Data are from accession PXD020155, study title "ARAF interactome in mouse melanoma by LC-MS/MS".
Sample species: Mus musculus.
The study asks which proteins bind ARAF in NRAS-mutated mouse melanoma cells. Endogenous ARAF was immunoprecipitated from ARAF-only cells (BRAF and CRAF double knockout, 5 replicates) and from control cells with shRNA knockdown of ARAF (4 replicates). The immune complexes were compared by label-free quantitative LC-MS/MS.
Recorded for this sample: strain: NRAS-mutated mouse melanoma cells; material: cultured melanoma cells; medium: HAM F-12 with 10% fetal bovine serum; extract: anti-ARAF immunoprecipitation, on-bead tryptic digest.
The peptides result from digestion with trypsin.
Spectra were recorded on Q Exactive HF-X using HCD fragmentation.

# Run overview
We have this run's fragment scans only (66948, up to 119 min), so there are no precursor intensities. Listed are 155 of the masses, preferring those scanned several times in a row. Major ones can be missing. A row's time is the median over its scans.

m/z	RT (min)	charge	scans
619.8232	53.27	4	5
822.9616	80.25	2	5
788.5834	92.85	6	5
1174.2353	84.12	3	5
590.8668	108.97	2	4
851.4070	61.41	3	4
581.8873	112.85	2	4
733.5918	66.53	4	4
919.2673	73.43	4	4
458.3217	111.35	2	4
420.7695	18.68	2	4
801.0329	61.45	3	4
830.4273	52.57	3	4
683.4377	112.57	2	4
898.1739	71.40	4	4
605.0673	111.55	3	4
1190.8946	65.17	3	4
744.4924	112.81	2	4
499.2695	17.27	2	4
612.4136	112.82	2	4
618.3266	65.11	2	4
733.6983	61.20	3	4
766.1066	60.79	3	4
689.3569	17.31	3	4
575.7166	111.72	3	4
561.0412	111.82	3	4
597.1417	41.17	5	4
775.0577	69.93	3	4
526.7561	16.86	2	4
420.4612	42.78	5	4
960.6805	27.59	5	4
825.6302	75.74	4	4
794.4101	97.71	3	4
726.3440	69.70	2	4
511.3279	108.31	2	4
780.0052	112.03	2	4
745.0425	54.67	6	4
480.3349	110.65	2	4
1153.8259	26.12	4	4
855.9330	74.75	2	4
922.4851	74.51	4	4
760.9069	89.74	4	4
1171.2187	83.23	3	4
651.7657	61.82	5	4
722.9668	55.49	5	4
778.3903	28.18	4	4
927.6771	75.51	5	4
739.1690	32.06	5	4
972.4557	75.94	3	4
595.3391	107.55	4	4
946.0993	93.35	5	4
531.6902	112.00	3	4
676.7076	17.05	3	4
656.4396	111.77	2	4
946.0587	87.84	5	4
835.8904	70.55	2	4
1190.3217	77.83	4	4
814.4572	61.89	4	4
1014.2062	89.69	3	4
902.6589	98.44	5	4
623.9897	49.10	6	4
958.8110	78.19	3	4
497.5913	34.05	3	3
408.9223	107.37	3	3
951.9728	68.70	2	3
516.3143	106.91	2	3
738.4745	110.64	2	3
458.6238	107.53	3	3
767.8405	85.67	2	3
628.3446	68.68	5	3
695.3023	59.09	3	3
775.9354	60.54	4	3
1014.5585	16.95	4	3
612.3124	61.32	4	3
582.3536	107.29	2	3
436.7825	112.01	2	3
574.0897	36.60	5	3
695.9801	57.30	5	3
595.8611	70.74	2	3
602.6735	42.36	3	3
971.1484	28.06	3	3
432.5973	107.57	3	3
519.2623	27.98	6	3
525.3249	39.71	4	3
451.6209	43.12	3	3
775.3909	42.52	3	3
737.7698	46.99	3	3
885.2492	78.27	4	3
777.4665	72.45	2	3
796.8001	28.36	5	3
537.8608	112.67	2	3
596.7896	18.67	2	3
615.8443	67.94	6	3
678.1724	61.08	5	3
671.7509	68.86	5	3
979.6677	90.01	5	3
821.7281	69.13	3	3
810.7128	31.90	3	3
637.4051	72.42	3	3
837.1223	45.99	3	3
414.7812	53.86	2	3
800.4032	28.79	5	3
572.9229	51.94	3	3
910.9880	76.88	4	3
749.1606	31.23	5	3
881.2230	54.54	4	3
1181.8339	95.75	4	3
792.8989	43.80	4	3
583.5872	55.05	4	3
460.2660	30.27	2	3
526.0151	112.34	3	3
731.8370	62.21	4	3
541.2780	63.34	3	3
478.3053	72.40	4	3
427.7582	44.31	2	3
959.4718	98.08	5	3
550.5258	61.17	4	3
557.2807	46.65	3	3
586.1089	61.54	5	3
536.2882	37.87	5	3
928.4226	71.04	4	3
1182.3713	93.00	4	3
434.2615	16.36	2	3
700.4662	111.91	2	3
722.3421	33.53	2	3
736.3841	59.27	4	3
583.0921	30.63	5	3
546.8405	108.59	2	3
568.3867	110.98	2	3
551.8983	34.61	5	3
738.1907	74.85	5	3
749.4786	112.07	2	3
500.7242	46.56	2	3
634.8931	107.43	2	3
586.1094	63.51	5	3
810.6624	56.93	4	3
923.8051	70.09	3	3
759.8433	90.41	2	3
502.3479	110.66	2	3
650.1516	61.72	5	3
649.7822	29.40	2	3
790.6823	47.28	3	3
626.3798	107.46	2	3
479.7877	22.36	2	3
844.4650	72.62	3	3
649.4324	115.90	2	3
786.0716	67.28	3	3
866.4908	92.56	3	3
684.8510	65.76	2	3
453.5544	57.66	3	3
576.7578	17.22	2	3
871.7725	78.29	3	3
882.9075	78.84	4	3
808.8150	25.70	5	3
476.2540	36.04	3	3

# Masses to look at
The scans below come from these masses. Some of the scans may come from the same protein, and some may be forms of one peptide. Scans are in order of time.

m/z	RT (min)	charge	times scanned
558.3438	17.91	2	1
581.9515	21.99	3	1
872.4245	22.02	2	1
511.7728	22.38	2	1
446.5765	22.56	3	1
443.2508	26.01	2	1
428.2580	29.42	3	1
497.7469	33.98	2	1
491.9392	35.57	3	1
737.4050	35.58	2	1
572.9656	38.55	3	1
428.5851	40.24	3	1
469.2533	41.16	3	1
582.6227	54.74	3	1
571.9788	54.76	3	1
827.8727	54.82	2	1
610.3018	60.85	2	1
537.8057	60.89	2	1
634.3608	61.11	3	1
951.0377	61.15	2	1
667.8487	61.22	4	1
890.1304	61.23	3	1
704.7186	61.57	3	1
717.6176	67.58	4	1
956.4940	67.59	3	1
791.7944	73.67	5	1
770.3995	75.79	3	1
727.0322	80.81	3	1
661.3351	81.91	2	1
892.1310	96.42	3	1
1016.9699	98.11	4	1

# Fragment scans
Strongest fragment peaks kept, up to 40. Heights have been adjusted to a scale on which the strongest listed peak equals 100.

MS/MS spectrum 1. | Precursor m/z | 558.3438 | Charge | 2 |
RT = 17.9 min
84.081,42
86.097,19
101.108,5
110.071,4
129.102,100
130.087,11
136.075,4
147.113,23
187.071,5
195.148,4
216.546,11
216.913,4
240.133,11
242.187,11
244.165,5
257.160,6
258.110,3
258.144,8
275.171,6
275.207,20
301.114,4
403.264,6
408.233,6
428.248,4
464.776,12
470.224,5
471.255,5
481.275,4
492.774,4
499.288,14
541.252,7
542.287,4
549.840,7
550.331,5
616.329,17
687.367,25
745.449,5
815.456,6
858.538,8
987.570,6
Shortlist:
#1 KELTQIKQK, high, 99%
Interpreted peaks: 147.113 is y1+, 275.171 is y2+, 403.264 is y3+, 745.449 is y6+, 858.538 is y7+, 987.570 is y8+, 258.144 is b2+, 129.102 is y1-H2O+, 130.087 is y1-NH3+, 257.160 is y2-H2O+, 240.133 is b2-H2O+, 101.108 is a1+, 84.081 is imm K-NH3, 86.097 is imm L/I
Likely also present: ADIKAPEDKK/2 at m/z 557.81, with 187.071 is b2+, 275.207 is y2+, 428.248 is b4+, 499.288 is b5+, 616.329 is y5+, 687.367 is y6+, 815.456 is y7+

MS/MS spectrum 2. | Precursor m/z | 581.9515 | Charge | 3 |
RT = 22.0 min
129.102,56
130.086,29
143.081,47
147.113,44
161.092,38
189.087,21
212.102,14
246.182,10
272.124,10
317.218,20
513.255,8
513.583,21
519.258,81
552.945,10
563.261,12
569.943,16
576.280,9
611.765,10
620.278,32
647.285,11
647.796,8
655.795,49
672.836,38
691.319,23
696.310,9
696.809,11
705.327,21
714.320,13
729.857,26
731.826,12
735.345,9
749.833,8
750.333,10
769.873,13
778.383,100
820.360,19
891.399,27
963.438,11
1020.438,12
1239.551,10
Shortlist:
#1 STPNHQVDRNYDAVK, fairly high, 90%
Interpreted peaks: 147.113 is y1+, 246.182 is y2+, 317.218 is y3+, 672.836 is y11++, 729.857 is y12++, 778.383 is y13++, 519.258 is y13+++, 552.945 is y14+++, 189.087 is b2+, 714.320 is b12++, 749.833 is b13++, 129.102 is y1-H2O+, 130.086 is y1-NH3+, 769.873 is y13-NH3++, 647.285 is b6-H2O+, 647.796 is b11-H2O++, 161.092 is a2+, 576.280 is parent-NH3+++, 212.102 is internal-PN, 691.319 is internal-PNHQVD, 750.333 is b13++ 13C

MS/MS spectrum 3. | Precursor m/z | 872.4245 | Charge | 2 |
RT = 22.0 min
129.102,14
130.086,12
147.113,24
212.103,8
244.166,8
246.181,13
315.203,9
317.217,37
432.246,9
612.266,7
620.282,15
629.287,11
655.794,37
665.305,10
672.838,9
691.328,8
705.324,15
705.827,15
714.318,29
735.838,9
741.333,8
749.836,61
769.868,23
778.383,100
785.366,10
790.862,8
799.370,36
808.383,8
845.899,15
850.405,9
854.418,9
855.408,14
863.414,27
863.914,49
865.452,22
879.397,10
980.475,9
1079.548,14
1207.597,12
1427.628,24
The same neutral mass as scan 2, at another charge and at about the same time. Recurring here: that scan's b12++, b13++, y1+, y2+, y3+, y11++ and y13++.
Shortlist:
#1 STPNHQVDRNYDAVK, high, 99%
Interpreted peaks: 147.113 is y1+, 246.181 is y2+, 317.217 is y3+, 432.246 is y4+, 865.452 is y7+, 980.475 is y8+, 1079.548 is y9+, 1207.597 is y10+, 672.838 is y11++, 778.383 is y13++, 665.305 is b6+, 879.397 is b8+, 1427.628 is b12+, 714.318 is b12++, 749.836 is b13++, 799.370 is b14++, 129.102 is y1-H2O+, 130.086 is y1-NH3+, 769.868 is y13-NH3++, 790.862 is b14-NH3++, 863.414 is parent-H2O++, 863.914 is parent-NH3++, 212.103 is internal-PN

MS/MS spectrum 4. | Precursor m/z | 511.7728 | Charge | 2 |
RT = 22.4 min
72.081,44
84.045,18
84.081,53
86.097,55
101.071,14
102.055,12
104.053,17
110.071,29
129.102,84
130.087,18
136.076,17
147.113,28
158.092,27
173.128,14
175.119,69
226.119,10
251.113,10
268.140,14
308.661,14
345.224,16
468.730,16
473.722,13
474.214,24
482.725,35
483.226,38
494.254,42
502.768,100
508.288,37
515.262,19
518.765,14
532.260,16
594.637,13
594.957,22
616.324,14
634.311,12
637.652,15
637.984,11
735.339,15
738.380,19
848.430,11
Shortlist:
#1 QRTEYGLR, high, 99%
Interpreted peaks: 175.119 is y1+, 345.224 is y3+, 508.288 is y4+, 738.380 is y6+, 515.262 is b4+, 735.339 is b6+, 848.430 is b7+, 158.092 is y1-NH3+, 268.140 is b2-NH3+, 101.071 is a1+, 502.768 is parent-H2O++, 84.045 is imm E-H2O, 86.097 is imm L/I, 102.055 is imm E, 136.076 is imm Y

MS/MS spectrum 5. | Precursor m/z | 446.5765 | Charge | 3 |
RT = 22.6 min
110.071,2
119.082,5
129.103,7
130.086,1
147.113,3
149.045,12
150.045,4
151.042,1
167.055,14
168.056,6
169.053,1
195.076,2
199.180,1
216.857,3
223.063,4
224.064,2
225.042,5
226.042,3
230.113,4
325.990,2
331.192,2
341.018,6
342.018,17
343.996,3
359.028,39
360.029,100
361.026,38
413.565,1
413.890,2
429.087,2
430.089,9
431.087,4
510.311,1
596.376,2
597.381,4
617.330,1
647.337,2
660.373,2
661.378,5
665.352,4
Shortlist:
#1 NGM[Oxidation]ILKPHFHK, fairly high, 90%
Interpreted peaks: 147.113 is y1+, 665.352 is y5+, 510.311 is y8++, 129.103 is y1-H2O+, 130.086 is y1-NH3+, 110.071 is imm H

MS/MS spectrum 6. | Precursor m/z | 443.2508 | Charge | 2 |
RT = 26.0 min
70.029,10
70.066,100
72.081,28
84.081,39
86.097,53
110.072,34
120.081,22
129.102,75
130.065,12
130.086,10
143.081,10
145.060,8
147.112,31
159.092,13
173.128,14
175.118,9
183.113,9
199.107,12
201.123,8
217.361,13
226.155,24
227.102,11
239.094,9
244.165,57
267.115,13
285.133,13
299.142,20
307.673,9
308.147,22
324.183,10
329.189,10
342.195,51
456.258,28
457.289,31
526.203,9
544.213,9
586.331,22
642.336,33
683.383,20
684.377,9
Shortlist:
#1 VRAEWPK, fairly high, 85%
Interpreted peaks: 147.112 is y1+, 244.165 is y2+, 456.258 is b4+, 642.336 is b5+, 129.102 is y1-H2O+, 130.086 is y1-NH3+, 226.155 is y2-H2O+, 70.066 is imm P, 72.081 is imm V, 84.081 is imm K-NH3, 159.092 is imm W

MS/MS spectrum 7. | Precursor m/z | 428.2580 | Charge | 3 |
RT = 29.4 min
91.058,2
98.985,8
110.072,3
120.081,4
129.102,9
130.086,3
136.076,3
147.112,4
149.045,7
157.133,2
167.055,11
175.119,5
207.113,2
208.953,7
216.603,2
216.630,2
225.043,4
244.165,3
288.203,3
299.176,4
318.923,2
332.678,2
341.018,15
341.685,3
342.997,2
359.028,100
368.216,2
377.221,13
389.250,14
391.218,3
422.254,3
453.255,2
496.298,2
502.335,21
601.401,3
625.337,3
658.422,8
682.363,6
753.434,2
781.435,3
Shortlist:
#1 RKGPGEGVLTLR, high, 99%
Interpreted peaks: 175.119 is y1+, 288.203 is y2+, 389.250 is y3+, 502.335 is y4+, 601.401 is y5+, 658.422 is y6+, 496.298 is b5+, 625.337 is b6+, 682.363 is b7+, 341.685 is b7++, 781.435 is b8+, 391.218 is b8++, 332.678 is b7-H2O++, 753.434 is a8+, 422.254 is parent-H2O+++

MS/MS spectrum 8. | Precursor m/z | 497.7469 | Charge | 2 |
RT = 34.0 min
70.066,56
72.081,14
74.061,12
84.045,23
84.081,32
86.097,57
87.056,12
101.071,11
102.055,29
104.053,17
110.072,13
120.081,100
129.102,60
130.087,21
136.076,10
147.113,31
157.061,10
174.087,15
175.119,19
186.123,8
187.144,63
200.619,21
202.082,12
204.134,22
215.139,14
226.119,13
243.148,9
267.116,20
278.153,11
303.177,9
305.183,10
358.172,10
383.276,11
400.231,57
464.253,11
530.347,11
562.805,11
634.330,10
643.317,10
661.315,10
Shortlist:
#1 NSSELSVMK, high, 99%
Interpreted peaks: 147.113 is y1+, 278.153 is y2+, 464.253 is y4+, 202.082 is b2+, 129.102 is y1-H2O+, 130.087 is y1-NH3+, 87.056 is a1+, 174.087 is a2+, 72.081 is imm V, 84.045 is imm E-H2O, 84.081 is imm K-NH3, 86.097 is imm L/I, 102.055 is imm E, 104.053 is imm M

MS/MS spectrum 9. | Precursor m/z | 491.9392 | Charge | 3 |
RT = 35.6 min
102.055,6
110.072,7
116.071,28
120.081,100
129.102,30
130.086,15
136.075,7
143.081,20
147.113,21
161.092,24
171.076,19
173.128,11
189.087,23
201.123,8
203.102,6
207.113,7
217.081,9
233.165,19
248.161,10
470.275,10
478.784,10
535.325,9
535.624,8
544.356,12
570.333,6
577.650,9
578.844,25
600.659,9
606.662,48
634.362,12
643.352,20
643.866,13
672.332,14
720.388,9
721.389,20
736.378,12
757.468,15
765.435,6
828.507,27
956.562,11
Shortlist:
#1 STESLQANVQRLK, high, 99%
Interpreted peaks: 147.113 is y1+, 544.356 is y4+, 757.468 is y6+, 828.507 is y7+, 956.562 is y8+, 478.784 is y8++, 535.325 is y9++, 578.844 is y10++, 189.087 is b2+, 129.102 is y1-H2O+, 130.086 is y1-NH3+, 470.275 is y8-NH3++, 570.333 is y10-NH3++, 634.362 is y11-H2O++, 171.076 is b2-H2O+, 161.092 is a2+, 102.055 is imm E

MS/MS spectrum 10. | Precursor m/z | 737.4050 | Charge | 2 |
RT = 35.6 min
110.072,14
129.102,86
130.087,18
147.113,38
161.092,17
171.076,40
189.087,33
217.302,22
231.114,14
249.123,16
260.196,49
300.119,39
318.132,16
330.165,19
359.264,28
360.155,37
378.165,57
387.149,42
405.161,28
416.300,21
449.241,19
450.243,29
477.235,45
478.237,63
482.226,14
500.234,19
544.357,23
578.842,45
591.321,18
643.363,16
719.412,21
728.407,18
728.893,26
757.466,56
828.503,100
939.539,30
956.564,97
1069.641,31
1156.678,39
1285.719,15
Same neutral mass as scan 9, in a different charge state and at about the same time. Recurring here: scan 9's b2+, y1+, y4+, y6+, y7+, y8+ and y10++.
Shortlist:
#1 STESLQANVQRLK, high, 99%
Interpreted peaks: 147.113 is y1+, 260.196 is y2+, 416.300 is y3+, 544.357 is y4+, 757.466 is y6+, 828.503 is y7+, 956.564 is y8+, 1069.641 is y9+, 1156.678 is y10+, 578.842 is y10++, 1285.719 is y11+, 643.363 is y11++, 189.087 is b2+, 318.132 is b3+, 405.161 is b4+, 129.102 is y1-H2O+, 130.087 is y1-NH3+, 939.539 is y8-NH3+, 171.076 is b2-H2O+, 300.119 is b3-H2O+, 387.149 is b4-H2O+, 500.234 is b5-H2O+, 161.092 is a2+, 728.893 is parent-NH3++, 330.165 is internal-ESL

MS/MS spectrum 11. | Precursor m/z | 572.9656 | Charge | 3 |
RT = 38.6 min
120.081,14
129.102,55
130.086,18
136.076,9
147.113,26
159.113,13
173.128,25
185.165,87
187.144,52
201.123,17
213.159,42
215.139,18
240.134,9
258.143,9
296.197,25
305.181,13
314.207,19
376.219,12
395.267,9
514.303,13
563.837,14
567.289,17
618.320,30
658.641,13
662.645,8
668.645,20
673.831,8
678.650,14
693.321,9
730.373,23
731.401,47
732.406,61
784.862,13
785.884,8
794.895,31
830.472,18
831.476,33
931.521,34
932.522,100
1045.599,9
Shortlist:
#1 KELETLRTYYDSAK, fairly high, 90%
Interpreted peaks: 147.113 is y1+, 305.181 is y3+, 673.831 is y11++, 730.373 is y12++, 794.895 is y13++, 258.143 is b2+, 785.884 is b13++, 129.102 is y1-H2O+, 130.086 is y1-NH3+, 201.123 is y2-NH3+, 240.134 is b2-H2O+, 567.289 is parent-NH3+++, 136.076 is imm Y
Likely also present: VLTVINQTQK/2 at m/z 572.34, with 213.159 is b2+, 314.207 is b3+, 376.219 is y3+, 618.320 is y5+, 731.401 is y6+, 830.472 is y7+, 931.521 is y8+

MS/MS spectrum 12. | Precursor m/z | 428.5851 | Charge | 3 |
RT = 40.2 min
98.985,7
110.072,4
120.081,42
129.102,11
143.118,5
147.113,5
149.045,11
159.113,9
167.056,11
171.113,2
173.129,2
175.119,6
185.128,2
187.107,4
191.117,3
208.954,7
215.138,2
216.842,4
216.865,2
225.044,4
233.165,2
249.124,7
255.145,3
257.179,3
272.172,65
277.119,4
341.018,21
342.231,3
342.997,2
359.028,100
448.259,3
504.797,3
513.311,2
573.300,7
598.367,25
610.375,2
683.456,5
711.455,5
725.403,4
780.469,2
Shortlist:
#1 VARTIGISVDPR, fairly high, 90%
Interpreted peaks: 175.119 is y1+, 272.172 is y2+, 573.300 is y5+, 171.113 is b2+, 598.367 is b6+, 711.455 is b7+, 255.145 is y2-NH3+, 780.469 is b8-H2O+, 143.118 is a2+, 683.456 is a7+

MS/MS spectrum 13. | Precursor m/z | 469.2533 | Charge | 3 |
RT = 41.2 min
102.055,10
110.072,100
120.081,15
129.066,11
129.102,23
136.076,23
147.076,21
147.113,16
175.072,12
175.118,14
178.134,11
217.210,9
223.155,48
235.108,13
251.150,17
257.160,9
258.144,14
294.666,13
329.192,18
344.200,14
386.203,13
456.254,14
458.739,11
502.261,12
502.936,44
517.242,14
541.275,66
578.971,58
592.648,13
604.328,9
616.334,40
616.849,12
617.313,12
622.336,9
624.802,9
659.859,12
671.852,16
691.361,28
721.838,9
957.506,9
Shortlist:
#1 SSWRVVSSIEQK, high, 99%
Interpreted peaks: 147.113 is y1+, 604.328 is y5+, 691.361 is y6+, 616.334 is y10++, 659.859 is y11++, 175.072 is b2+, 129.102 is y1-H2O+, 257.160 is y2-H2O+, 258.144 is y2-NH3+, 386.203 is y3-H2O+, 147.076 is a2+, 102.055 is imm E

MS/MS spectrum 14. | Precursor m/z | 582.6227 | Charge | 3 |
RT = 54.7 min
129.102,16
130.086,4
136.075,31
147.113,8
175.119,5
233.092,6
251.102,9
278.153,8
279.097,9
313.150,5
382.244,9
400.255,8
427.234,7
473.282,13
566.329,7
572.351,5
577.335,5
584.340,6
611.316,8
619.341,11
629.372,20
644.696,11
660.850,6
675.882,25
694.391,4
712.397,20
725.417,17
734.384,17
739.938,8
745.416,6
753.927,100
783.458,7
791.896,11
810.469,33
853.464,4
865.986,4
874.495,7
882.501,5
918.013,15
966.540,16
Shortlist:
#1 YDFVARNSSELSVMK, high, 99%
Interpreted peaks: 147.113 is y1+, 278.153 is y2+, 577.335 is y5+, 611.316 is y11++, 660.850 is y12++, 734.384 is y13++, 791.896 is y14++, 279.097 is b2+, 129.102 is y1-H2O+, 130.086 is y1-NH3+, 251.102 is a2+, 136.075 is imm Y
Likely also present: KGLTPSQIGVILRDSHGVAQVR/4 at m/z 583.59, with 175.119 is y1+, 400.255 is b4+, 473.282 is y4+, 572.351 is y5+, 584.340 is b6+, 629.372 is y6+, 712.397 is b7+, 853.464 is y8+, 882.501 is b9+

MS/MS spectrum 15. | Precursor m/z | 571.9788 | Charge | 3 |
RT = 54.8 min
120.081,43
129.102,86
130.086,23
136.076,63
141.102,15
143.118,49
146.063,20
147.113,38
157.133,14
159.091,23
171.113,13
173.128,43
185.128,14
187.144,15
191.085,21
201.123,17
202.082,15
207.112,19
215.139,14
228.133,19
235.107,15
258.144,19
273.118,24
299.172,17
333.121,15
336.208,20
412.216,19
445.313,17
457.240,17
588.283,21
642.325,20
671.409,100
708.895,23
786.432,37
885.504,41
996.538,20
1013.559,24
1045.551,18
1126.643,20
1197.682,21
Shortlist:
#1 MSNALAIQVDPEGKIK, high, 99%
Interpreted peaks: 147.113 is y1+, 445.313 is y4+, 671.409 is y6+, 336.208 is y6++, 786.432 is y7+, 885.504 is y8+, 1013.559 is y9+, 1126.643 is y10+, 1197.682 is y11+, 333.121 is b3+, 588.283 is b6+, 129.102 is y1-H2O+, 130.086 is y1-NH3+, 996.538 is y9-NH3+, 191.085 is a2+, 273.118 is internal-SNA, 299.172 is internal-NAL, 412.216 is internal-PEGK

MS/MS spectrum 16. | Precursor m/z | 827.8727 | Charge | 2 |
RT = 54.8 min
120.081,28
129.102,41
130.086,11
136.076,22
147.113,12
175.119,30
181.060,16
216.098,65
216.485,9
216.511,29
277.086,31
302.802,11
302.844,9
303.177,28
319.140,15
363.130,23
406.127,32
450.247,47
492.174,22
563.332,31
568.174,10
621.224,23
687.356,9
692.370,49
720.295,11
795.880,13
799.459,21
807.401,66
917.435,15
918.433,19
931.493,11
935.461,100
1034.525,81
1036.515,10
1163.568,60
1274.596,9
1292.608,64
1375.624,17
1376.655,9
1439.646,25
Shortlist:
#1 SQM[Oxidation]EEVQDELFQR, high, 99%
Interpreted peaks: 175.119 is y1+, 303.177 is y2+, 450.247 is y3+, 563.332 is y4+, 692.370 is y5+, 807.401 is y6+, 935.461 is y7+, 1034.525 is y8+, 1163.568 is y9+, 1292.608 is y10+, 1439.646 is y11+, 216.098 is b2+, 363.130 is b3+, 492.174 is b4+, 621.224 is b5+, 720.295 is b6+, 917.435 is y7-H2O+, 918.433 is y7-NH3+, 1274.596 is y10-H2O+, 277.086 is internal-M[Oxidation]E, 406.127 is internal-M[Oxidation]EE, 120.081 is imm F

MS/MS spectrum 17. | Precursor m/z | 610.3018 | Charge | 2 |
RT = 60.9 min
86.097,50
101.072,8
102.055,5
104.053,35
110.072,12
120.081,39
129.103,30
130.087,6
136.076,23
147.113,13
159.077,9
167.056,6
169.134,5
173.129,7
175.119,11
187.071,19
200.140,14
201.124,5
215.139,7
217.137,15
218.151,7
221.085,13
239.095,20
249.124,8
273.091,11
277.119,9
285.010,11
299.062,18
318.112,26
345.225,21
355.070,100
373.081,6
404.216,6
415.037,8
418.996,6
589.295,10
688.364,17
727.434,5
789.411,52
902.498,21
Shortlist:
#1 DAMITVEDGIR, high, 99%
Interpreted peaks: 175.119 is y1+, 345.225 is y3+, 589.295 is y5+, 688.364 is y6+, 789.411 is y7+, 902.498 is y8+, 187.071 is b2+, 318.112 is b3+, 159.077 is a2+, 86.097 is imm L/I, 102.055 is imm E, 104.053 is imm M

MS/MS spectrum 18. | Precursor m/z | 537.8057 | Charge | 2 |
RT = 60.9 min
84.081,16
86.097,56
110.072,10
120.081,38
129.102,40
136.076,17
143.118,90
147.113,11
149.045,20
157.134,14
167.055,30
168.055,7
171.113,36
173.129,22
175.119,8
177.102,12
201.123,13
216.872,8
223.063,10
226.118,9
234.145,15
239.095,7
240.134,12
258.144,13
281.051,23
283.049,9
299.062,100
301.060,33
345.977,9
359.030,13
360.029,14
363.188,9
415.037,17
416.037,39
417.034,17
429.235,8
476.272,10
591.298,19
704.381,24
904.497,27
Shortlist:
#1 AVSLIDLESK, high, 99%
Interpreted peaks: 147.113 is y1+, 234.145 is y2+, 363.188 is y3+, 476.272 is y4+, 591.298 is y5+, 704.381 is y6+, 904.497 is y8+, 171.113 is b2+, 258.144 is b3+, 129.102 is y1-H2O+, 240.134 is b3-H2O+, 143.118 is a2+, 429.235 is internal-SLID, 84.081 is imm K-NH3, 86.097 is imm L/I

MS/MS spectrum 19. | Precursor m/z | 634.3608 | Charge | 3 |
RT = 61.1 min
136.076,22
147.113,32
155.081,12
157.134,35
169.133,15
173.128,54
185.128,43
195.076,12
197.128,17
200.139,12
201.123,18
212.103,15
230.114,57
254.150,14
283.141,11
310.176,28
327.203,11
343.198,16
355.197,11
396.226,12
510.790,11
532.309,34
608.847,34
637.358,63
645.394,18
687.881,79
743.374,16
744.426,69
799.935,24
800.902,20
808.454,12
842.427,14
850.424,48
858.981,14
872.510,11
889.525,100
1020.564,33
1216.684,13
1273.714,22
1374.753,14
Shortlist:
#1 LATQLTGPVMPIRNVYK, high, 99%
Interpreted peaks: 147.113 is y1+, 310.176 is y2+, 889.525 is y7+, 1020.564 is y8+, 510.790 is y8++, 1216.684 is y10+, 608.847 is y10++, 1273.714 is y11+, 637.358 is y11++, 1374.753 is y12+, 687.881 is y12++, 744.426 is y13++, 808.454 is y14++, 858.981 is y15++, 185.128 is b2+, 799.935 is y14-NH3++, 396.226 is b4-H2O+, 157.134 is a2+, 155.081 is internal-GP, 169.133 is internal-PV-CO, 197.128 is internal-PV, 212.103 is internal-TQ-H2O, 230.114 is internal-TQ, 254.150 is internal-GPV, 343.198 is internal-TQL, 355.197 is internal-TGPV, 136.076 is imm Y

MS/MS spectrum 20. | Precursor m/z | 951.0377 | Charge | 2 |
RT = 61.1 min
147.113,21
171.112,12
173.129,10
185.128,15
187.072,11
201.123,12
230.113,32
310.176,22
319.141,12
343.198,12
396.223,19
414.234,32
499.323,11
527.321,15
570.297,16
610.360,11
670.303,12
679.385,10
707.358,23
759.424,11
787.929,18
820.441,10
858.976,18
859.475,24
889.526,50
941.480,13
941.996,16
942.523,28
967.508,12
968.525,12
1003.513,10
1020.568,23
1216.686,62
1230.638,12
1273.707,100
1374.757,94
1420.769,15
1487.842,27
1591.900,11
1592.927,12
The same neutral mass as scan 19, at another charge and at about the same time. The peaks in common include scan 19's y1+, y2+, y7+, y8+, y10+, y11+, y12+ and y15++.
Shortlist:
#1 LATQLTGPVMPIRNVYK, high, 99%
Interpreted peaks: 147.113 is y1+, 310.176 is y2+, 679.385 is y5+, 889.526 is y7+, 1020.568 is y8+, 1216.686 is y10+, 1273.707 is y11+, 1374.757 is y12+, 1487.842 is y13+, 858.976 is y15++, 185.128 is b2+, 414.234 is b4+, 527.321 is b5+, 1591.900 is b15+, 396.223 is b4-H2O+, 610.360 is b6-H2O+, 499.323 is a5+, 942.523 is parent-NH3++, 230.113 is internal-TQ, 343.198 is internal-TQL, 859.475 is y15++ 13C
Likely also present: IGEEQSAEDAEDGPPELLFIHGGHTAK/3 at m/z 949.78, with 171.112 is b2+, 570.297 is y6+, 707.358 is y7+, 820.441 is y8+, 967.508 is y9+

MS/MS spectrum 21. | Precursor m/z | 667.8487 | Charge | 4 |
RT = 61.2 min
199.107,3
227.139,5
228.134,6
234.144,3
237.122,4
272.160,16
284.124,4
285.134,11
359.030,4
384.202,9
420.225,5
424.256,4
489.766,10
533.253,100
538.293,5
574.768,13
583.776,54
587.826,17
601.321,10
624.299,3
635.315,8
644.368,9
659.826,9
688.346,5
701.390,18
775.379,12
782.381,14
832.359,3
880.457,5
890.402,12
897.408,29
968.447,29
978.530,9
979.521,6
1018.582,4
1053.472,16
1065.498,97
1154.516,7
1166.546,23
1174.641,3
Shortlist:
#1 FHVPRQNVPVINITYDSSPEEVK, high, 99%
Interpreted peaks: 601.321 is y5+, 688.346 is y6+, 775.379 is y7+, 890.402 is y8+, 1053.472 is y9+, 1154.516 is y10+, 285.134 is b2+, 384.202 is b3+, 978.530 is b8+, 489.766 is b8++, 538.293 is b9++, 1174.641 is b10+, 587.826 is b10++, 644.368 is b11++, 701.390 is b12++, 424.256 is internal-PVIN

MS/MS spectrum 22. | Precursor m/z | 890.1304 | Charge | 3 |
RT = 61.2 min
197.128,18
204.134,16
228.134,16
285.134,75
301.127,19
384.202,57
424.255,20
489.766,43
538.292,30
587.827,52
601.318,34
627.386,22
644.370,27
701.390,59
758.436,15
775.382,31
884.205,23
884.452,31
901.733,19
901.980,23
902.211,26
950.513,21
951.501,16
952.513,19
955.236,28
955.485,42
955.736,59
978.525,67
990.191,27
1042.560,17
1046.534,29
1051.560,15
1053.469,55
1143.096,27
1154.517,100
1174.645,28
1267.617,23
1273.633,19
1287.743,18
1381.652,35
Same neutral mass as scan 21, at another charge and at about the same time. Recurring here: that scan's b10+, b10++, b11++, b12++, y5+, y7+, y9+ and y10+.
Shortlist:
#1 FHVPRQNVPVINITYDSSPEEVK, high, 99%
Interpreted peaks: 601.318 is y5+, 775.382 is y7+, 1053.469 is y9+, 1154.517 is y10+, 1381.652 is y12+, 1143.096 is y20++, 285.134 is b2+, 384.202 is b3+, 978.525 is b8+, 489.766 is b8++, 538.292 is b9++, 1174.645 is b10+, 587.827 is b10++, 644.370 is b11++, 701.390 is b12++, 884.452 is parent-NH3+++, 197.128 is internal-VP, 228.134 is internal-IN, 424.255 is internal-PVIN

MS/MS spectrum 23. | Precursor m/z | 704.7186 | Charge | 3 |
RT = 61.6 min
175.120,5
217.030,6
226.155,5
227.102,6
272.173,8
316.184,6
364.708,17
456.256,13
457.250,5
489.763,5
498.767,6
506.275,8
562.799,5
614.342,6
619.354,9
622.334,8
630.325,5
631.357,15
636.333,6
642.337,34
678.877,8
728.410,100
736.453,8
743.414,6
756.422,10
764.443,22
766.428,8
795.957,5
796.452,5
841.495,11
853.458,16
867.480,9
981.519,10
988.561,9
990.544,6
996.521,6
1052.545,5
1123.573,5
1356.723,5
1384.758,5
Shortlist:
#1 VRAEWPKEQFIPPYVPR, high, 99%
Interpreted peaks: 175.120 is y1+, 272.173 is y2+, 631.357 is y5+, 316.184 is y5++, 728.410 is y6+, 364.708 is y6++, 841.495 is y7+, 988.561 is y8+, 456.256 is b4+, 642.337 is b5+, 867.480 is b7+, 996.521 is b8+, 498.767 is b8++, 562.799 is b9++, 636.333 is b10++, 1384.758 is b11+, 1356.723 is y11-NH3+, 678.877 is y11-NH3++, 489.763 is b8-H2O++, 614.342 is a5+, 226.155 is internal-PK, 630.325 is internal-PKEQF, 743.414 is internal-PKEQFI

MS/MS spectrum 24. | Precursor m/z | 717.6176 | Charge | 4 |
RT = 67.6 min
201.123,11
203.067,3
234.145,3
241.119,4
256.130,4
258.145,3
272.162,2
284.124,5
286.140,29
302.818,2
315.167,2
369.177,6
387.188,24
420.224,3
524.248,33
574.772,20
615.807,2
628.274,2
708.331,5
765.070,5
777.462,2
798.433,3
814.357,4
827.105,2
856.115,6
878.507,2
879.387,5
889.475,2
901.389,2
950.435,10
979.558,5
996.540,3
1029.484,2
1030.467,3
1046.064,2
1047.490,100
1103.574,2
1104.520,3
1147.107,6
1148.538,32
Shortlist:
#1 DSVSSVSDVSQYRVEHLTTFVLDRK, fairly high, 90%
Interpreted peaks: 777.462 is y6+, 878.507 is y7+, 979.558 is y8+, 996.540 is y16++, 1046.064 is y17++, 1147.107 is y19++, 765.070 is y19+++, 827.105 is y21+++, 856.115 is y22+++, 203.067 is b2+, 284.124 is b3-H2O+

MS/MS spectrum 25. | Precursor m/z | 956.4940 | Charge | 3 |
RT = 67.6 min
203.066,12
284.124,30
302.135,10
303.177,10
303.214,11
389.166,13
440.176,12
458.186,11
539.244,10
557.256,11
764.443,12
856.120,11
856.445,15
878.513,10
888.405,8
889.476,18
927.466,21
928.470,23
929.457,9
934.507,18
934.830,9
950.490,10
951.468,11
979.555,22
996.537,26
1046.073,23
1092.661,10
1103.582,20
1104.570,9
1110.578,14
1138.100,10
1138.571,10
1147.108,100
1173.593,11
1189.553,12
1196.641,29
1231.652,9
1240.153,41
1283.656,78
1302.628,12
The same neutral mass as scan 24, in a different charge state and at about the same time. The peaks in common include that scan's b2+, y7+, y8+, y16++, y17++ and y19++.
Shortlist:
#1 DSVSSVSDVSQYRVEHLTTFVLDRK, high, 99%
Interpreted peaks: 303.214 is y2+, 878.513 is y7+, 979.555 is y8+, 996.537 is y16++, 1046.073 is y17++, 1103.582 is y18++, 1147.108 is y19++, 1196.641 is y20++, 1240.153 is y21++, 1283.656 is y22++, 203.066 is b2+, 302.135 is b3+, 389.166 is b4+, 888.405 is b16++, 1138.100 is y19-H2O++, 1138.571 is y19-NH3++, 1231.652 is y21-NH3++, 284.124 is b3-H2O+, 458.186 is b5-H2O+, 557.256 is b6-H2O+, 950.490 is parent-H2O+++

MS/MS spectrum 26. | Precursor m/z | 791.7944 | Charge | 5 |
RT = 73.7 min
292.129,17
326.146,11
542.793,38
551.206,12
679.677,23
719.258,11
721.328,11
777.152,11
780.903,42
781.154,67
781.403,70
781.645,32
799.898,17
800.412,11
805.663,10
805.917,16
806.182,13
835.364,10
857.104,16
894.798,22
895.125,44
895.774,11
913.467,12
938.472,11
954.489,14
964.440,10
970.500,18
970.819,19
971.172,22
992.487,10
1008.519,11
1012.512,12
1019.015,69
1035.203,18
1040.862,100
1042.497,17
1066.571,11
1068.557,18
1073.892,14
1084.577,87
Shortlist:
#1 NASGDSGFVPNNILDIMRTPESGVGRADPPYTHTIQK, low, 60%
Interpreted peaks: 1084.577 is y9+, 542.793 is y9++, 857.104 is y23+++, 894.798 is y24+++, 970.500 is y26+++, 1008.519 is y27+++, 1040.862 is y28+++, 1073.892 is y29+++, 835.364 is b9+, 895.774 is b26+++, 1066.571 is y9-H2O+, 1019.015 is y19-NH3++, 719.258 is b8-NH3+, 292.129 is internal-SGF, 326.146 is internal-PNN, 895.125 is y24+++ 13C

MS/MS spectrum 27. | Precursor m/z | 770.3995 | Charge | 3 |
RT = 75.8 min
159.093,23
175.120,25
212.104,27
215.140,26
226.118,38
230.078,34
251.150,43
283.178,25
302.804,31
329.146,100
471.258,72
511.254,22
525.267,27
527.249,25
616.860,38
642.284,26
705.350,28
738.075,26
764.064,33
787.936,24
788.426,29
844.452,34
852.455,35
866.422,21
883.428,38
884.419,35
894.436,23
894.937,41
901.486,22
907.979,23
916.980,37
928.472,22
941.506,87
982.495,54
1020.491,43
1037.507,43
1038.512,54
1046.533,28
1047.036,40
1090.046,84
Shortlist:
#1 KSQMEEVQDELFQRLTIGR as its M+2 isotope, high, 99%
Interpreted peaks: 175.120 is y1+, 616.860 is y10++, 787.936 is y13++, 852.455 is y14++, 916.980 is y15++, 982.495 is y16++, 1046.533 is y17++, 1090.046 is y18++, 1038.512 is b17++, 907.979 is y15-H2O++, 1037.507 is y17-H2O++, 764.064 is parent-NH3+++, 1047.036 is y17++ 13C

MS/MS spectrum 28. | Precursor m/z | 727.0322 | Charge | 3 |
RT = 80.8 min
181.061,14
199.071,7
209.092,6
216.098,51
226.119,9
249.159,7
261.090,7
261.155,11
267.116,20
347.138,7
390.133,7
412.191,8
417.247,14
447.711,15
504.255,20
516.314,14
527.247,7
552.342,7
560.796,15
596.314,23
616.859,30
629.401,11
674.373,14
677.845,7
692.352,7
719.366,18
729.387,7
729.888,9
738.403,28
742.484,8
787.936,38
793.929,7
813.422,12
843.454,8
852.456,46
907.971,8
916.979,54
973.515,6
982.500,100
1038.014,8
Shortlist:
#1 SQMEEVQDELFQRLTIGR, fairly high, 90%
Interpreted peaks: 552.342 is y9++, 616.859 is y10++, 674.373 is y11++, 738.403 is y12++, 787.936 is y13++, 852.456 is y14++, 916.979 is y15++, 982.500 is y16++, 216.098 is b2+, 347.138 is b3+, 729.888 is y12-NH3++, 843.454 is y14-H2O++, 907.971 is y15-H2O++, 1038.014 is y17-NH3++, 199.071 is b2-NH3+, 261.090 is internal-ME, 390.133 is internal-MEE

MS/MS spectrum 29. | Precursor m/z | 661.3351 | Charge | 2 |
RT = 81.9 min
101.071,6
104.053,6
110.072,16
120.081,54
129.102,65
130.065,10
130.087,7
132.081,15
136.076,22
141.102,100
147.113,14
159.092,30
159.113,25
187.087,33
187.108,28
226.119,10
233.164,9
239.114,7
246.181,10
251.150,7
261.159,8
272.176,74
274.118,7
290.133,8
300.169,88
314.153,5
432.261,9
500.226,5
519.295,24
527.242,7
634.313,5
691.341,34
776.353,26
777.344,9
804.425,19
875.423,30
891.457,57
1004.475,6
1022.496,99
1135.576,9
Shortlist:
#1 LWMSLGDSWVK, high, 99%
Interpreted peaks: 147.113 is y1+, 246.181 is y2+, 432.261 is y3+, 519.295 is y4+, 691.341 is y6+, 804.425 is y7+, 891.457 is y8+, 1022.496 is y9+, 300.169 is b2+, 129.102 is y1-H2O+, 130.087 is y1-NH3+, 272.176 is a2+, 274.118 is internal-SW, 104.053 is imm M, 159.092 is imm W

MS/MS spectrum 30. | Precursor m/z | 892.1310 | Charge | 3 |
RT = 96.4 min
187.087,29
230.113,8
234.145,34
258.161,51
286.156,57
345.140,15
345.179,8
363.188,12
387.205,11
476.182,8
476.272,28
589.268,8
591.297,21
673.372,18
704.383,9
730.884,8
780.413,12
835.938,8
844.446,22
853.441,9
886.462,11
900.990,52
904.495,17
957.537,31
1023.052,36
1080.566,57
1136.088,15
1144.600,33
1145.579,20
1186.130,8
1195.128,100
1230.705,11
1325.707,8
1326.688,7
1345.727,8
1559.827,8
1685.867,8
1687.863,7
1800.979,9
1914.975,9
Compared with scan 18, this peptide measures about 1599.77 Da heavier. Recurring here: that scan's y2+, y3+, y4+, y5+, y6+ and y8+.
Shortlist:
#1 VWTQDMILQVDDRAVSLIDLESK, high, 99%
Interpreted peaks: 234.145 is y2+, 363.188 is y3+, 476.272 is y4+, 591.297 is y5+, 704.383 is y6+, 904.495 is y8+, 1230.705 is y11+, 1345.727 is y12+, 673.372 is y12++, 730.884 is y13++, 1559.827 is y14+, 780.413 is y14++, 844.446 is y15++, 1800.979 is y16+, 900.990 is y16++, 957.537 is y17++, 1023.052 is y18++, 1080.566 is y19++, 1144.600 is y20++, 1195.128 is y21++, 286.156 is b2+, 387.205 is b3+, 345.179 is y3-H2O+, 835.938 is y15-NH3++, 1136.088 is y20-NH3++, 258.161 is a2+, 886.462 is parent-NH3+++, 230.113 is internal-TQ, 345.140 is internal-TQD, 476.182 is internal-TQDM

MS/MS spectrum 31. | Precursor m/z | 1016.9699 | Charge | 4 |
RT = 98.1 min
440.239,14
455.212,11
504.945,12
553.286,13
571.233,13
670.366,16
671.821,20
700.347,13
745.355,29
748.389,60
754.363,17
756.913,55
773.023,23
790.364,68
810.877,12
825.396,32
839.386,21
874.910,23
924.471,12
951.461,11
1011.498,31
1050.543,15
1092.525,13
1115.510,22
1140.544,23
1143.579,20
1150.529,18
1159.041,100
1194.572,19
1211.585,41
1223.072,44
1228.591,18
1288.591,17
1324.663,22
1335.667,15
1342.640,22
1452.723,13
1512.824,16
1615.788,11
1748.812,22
Shortlist:
#1 FRNGWEPPMLNFMGAPTEQDMYQLAESVANAEHQR, high, 99%
Interpreted peaks: 440.239 is y3+, 754.363 is y6+, 825.396 is y7+, 924.471 is y8+, 1011.498 is y9+, 1140.544 is y10+, 1211.585 is y11+, 1324.663 is y12+, 1452.723 is y13+, 1615.788 is y14+, 1159.041 is y20++, 773.023 is y20+++, 1223.072 is y22++, 1288.591 is y23++, 790.364 is b6+, 1115.510 is b9+, 1228.591 is b10+, 1342.640 is b11+, 671.821 is b11++, 745.355 is b12++, 810.877 is b13++, 839.386 is b14++, 1748.812 is b15+, 874.910 is b15++, 1194.572 is y11-NH3+, 1150.529 is y20-NH3++, 553.286 is internal-PPMLN, 571.233 is internal-PTEQD, 700.347 is internal-PPMLNF

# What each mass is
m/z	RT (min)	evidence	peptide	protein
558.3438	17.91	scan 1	KELTQIKQK	Hnrnpc
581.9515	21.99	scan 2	STPNHQVDRNYDAVK	Eps8
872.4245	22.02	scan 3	STPNHQVDRNYDAVK	Eps8
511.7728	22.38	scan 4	QRTEYGLR	Eps8
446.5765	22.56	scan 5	NGM[Oxidation]ILKPHFHK	Rpl13
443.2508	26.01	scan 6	VRAEWPK	Eps8
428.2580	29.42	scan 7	RKGPGEGVLTLR	Eps8
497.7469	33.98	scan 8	NSSELSVMK	Eps8
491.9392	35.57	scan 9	STESLQANVQRLK	Rpl13
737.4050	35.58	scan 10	STESLQANVQRLK	Rpl13
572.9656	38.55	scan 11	KELETLRTYYDSAK	Uaca
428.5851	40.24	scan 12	VARTIGISVDPR	Rpl13
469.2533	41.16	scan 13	SSWRVVSSIEQK	Ywhaz
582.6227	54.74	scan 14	YDFVARNSSELSVMK	Eps8
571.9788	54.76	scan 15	MSNALAIQVDPEGKIK	Snw1
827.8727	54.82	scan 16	SQM[Oxidation]EEVQDELFQR	Eps8
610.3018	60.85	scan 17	DAMITVEDGIR	Eps8
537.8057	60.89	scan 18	AVSLIDLESK	Eps8
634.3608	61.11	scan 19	LATQLTGPVMPIRNVYK	Rpl13
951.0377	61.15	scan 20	LATQLTGPVMPIRNVYK	Rpl13
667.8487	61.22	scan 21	FHVPRQNVPVINITYDSSPEEVK	Eps8
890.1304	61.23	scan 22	FHVPRQNVPVINITYDSSPEEVK	Eps8
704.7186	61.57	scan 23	VRAEWPKEQFIPPYVPR	Eps8
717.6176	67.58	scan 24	DSVSSVSDVSQYRVEHLTTFVLDRK	Eps8
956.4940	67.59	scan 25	DSVSSVSDVSQYRVEHLTTFVLDRK	Eps8
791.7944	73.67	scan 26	NASGDSGFVPNNILDIMRTPESGVGRADPPYTHTIQK (uncertain)	Eps8, if the peptide is right
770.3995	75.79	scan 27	KSQMEEVQDELFQRLTIGR as its M+2 isotope	Eps8
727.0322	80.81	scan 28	SQMEEVQDELFQRLTIGR	Eps8
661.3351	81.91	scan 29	LWMSLGDSWVK	Eps8
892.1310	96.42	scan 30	VWTQDMILQVDDRAVSLIDLESK	Eps8
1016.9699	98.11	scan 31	FRNGWEPPMLNFMGAPTEQDMYQLAESVANAEHQR	Eps8

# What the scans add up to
- Scans 2, 3, 4, 6, 7, 8, 14, 16, 17, 18, 21, 22, 23, 24, 25, 27, 28, 29, 30 and 31: 17 peptides of Epidermal growth factor receptor kinase substrate 8 (Eps8, Q08509). These scans cover residues 54-89, 100-122, 308-319, 405-467, 514-528, 539-553, 608-615, 683-701 and 708-730 of its 821 residues. Scan 26 may belong here too.
- Scans 5, 9, 10, 12, 19 and 20: 4 peptides of Large ribosomal subunit protein eL13 (Rpl13, P47963). These scans cover residues 6-16, 90-101, 106-118 and 146-162 of its 211 residues.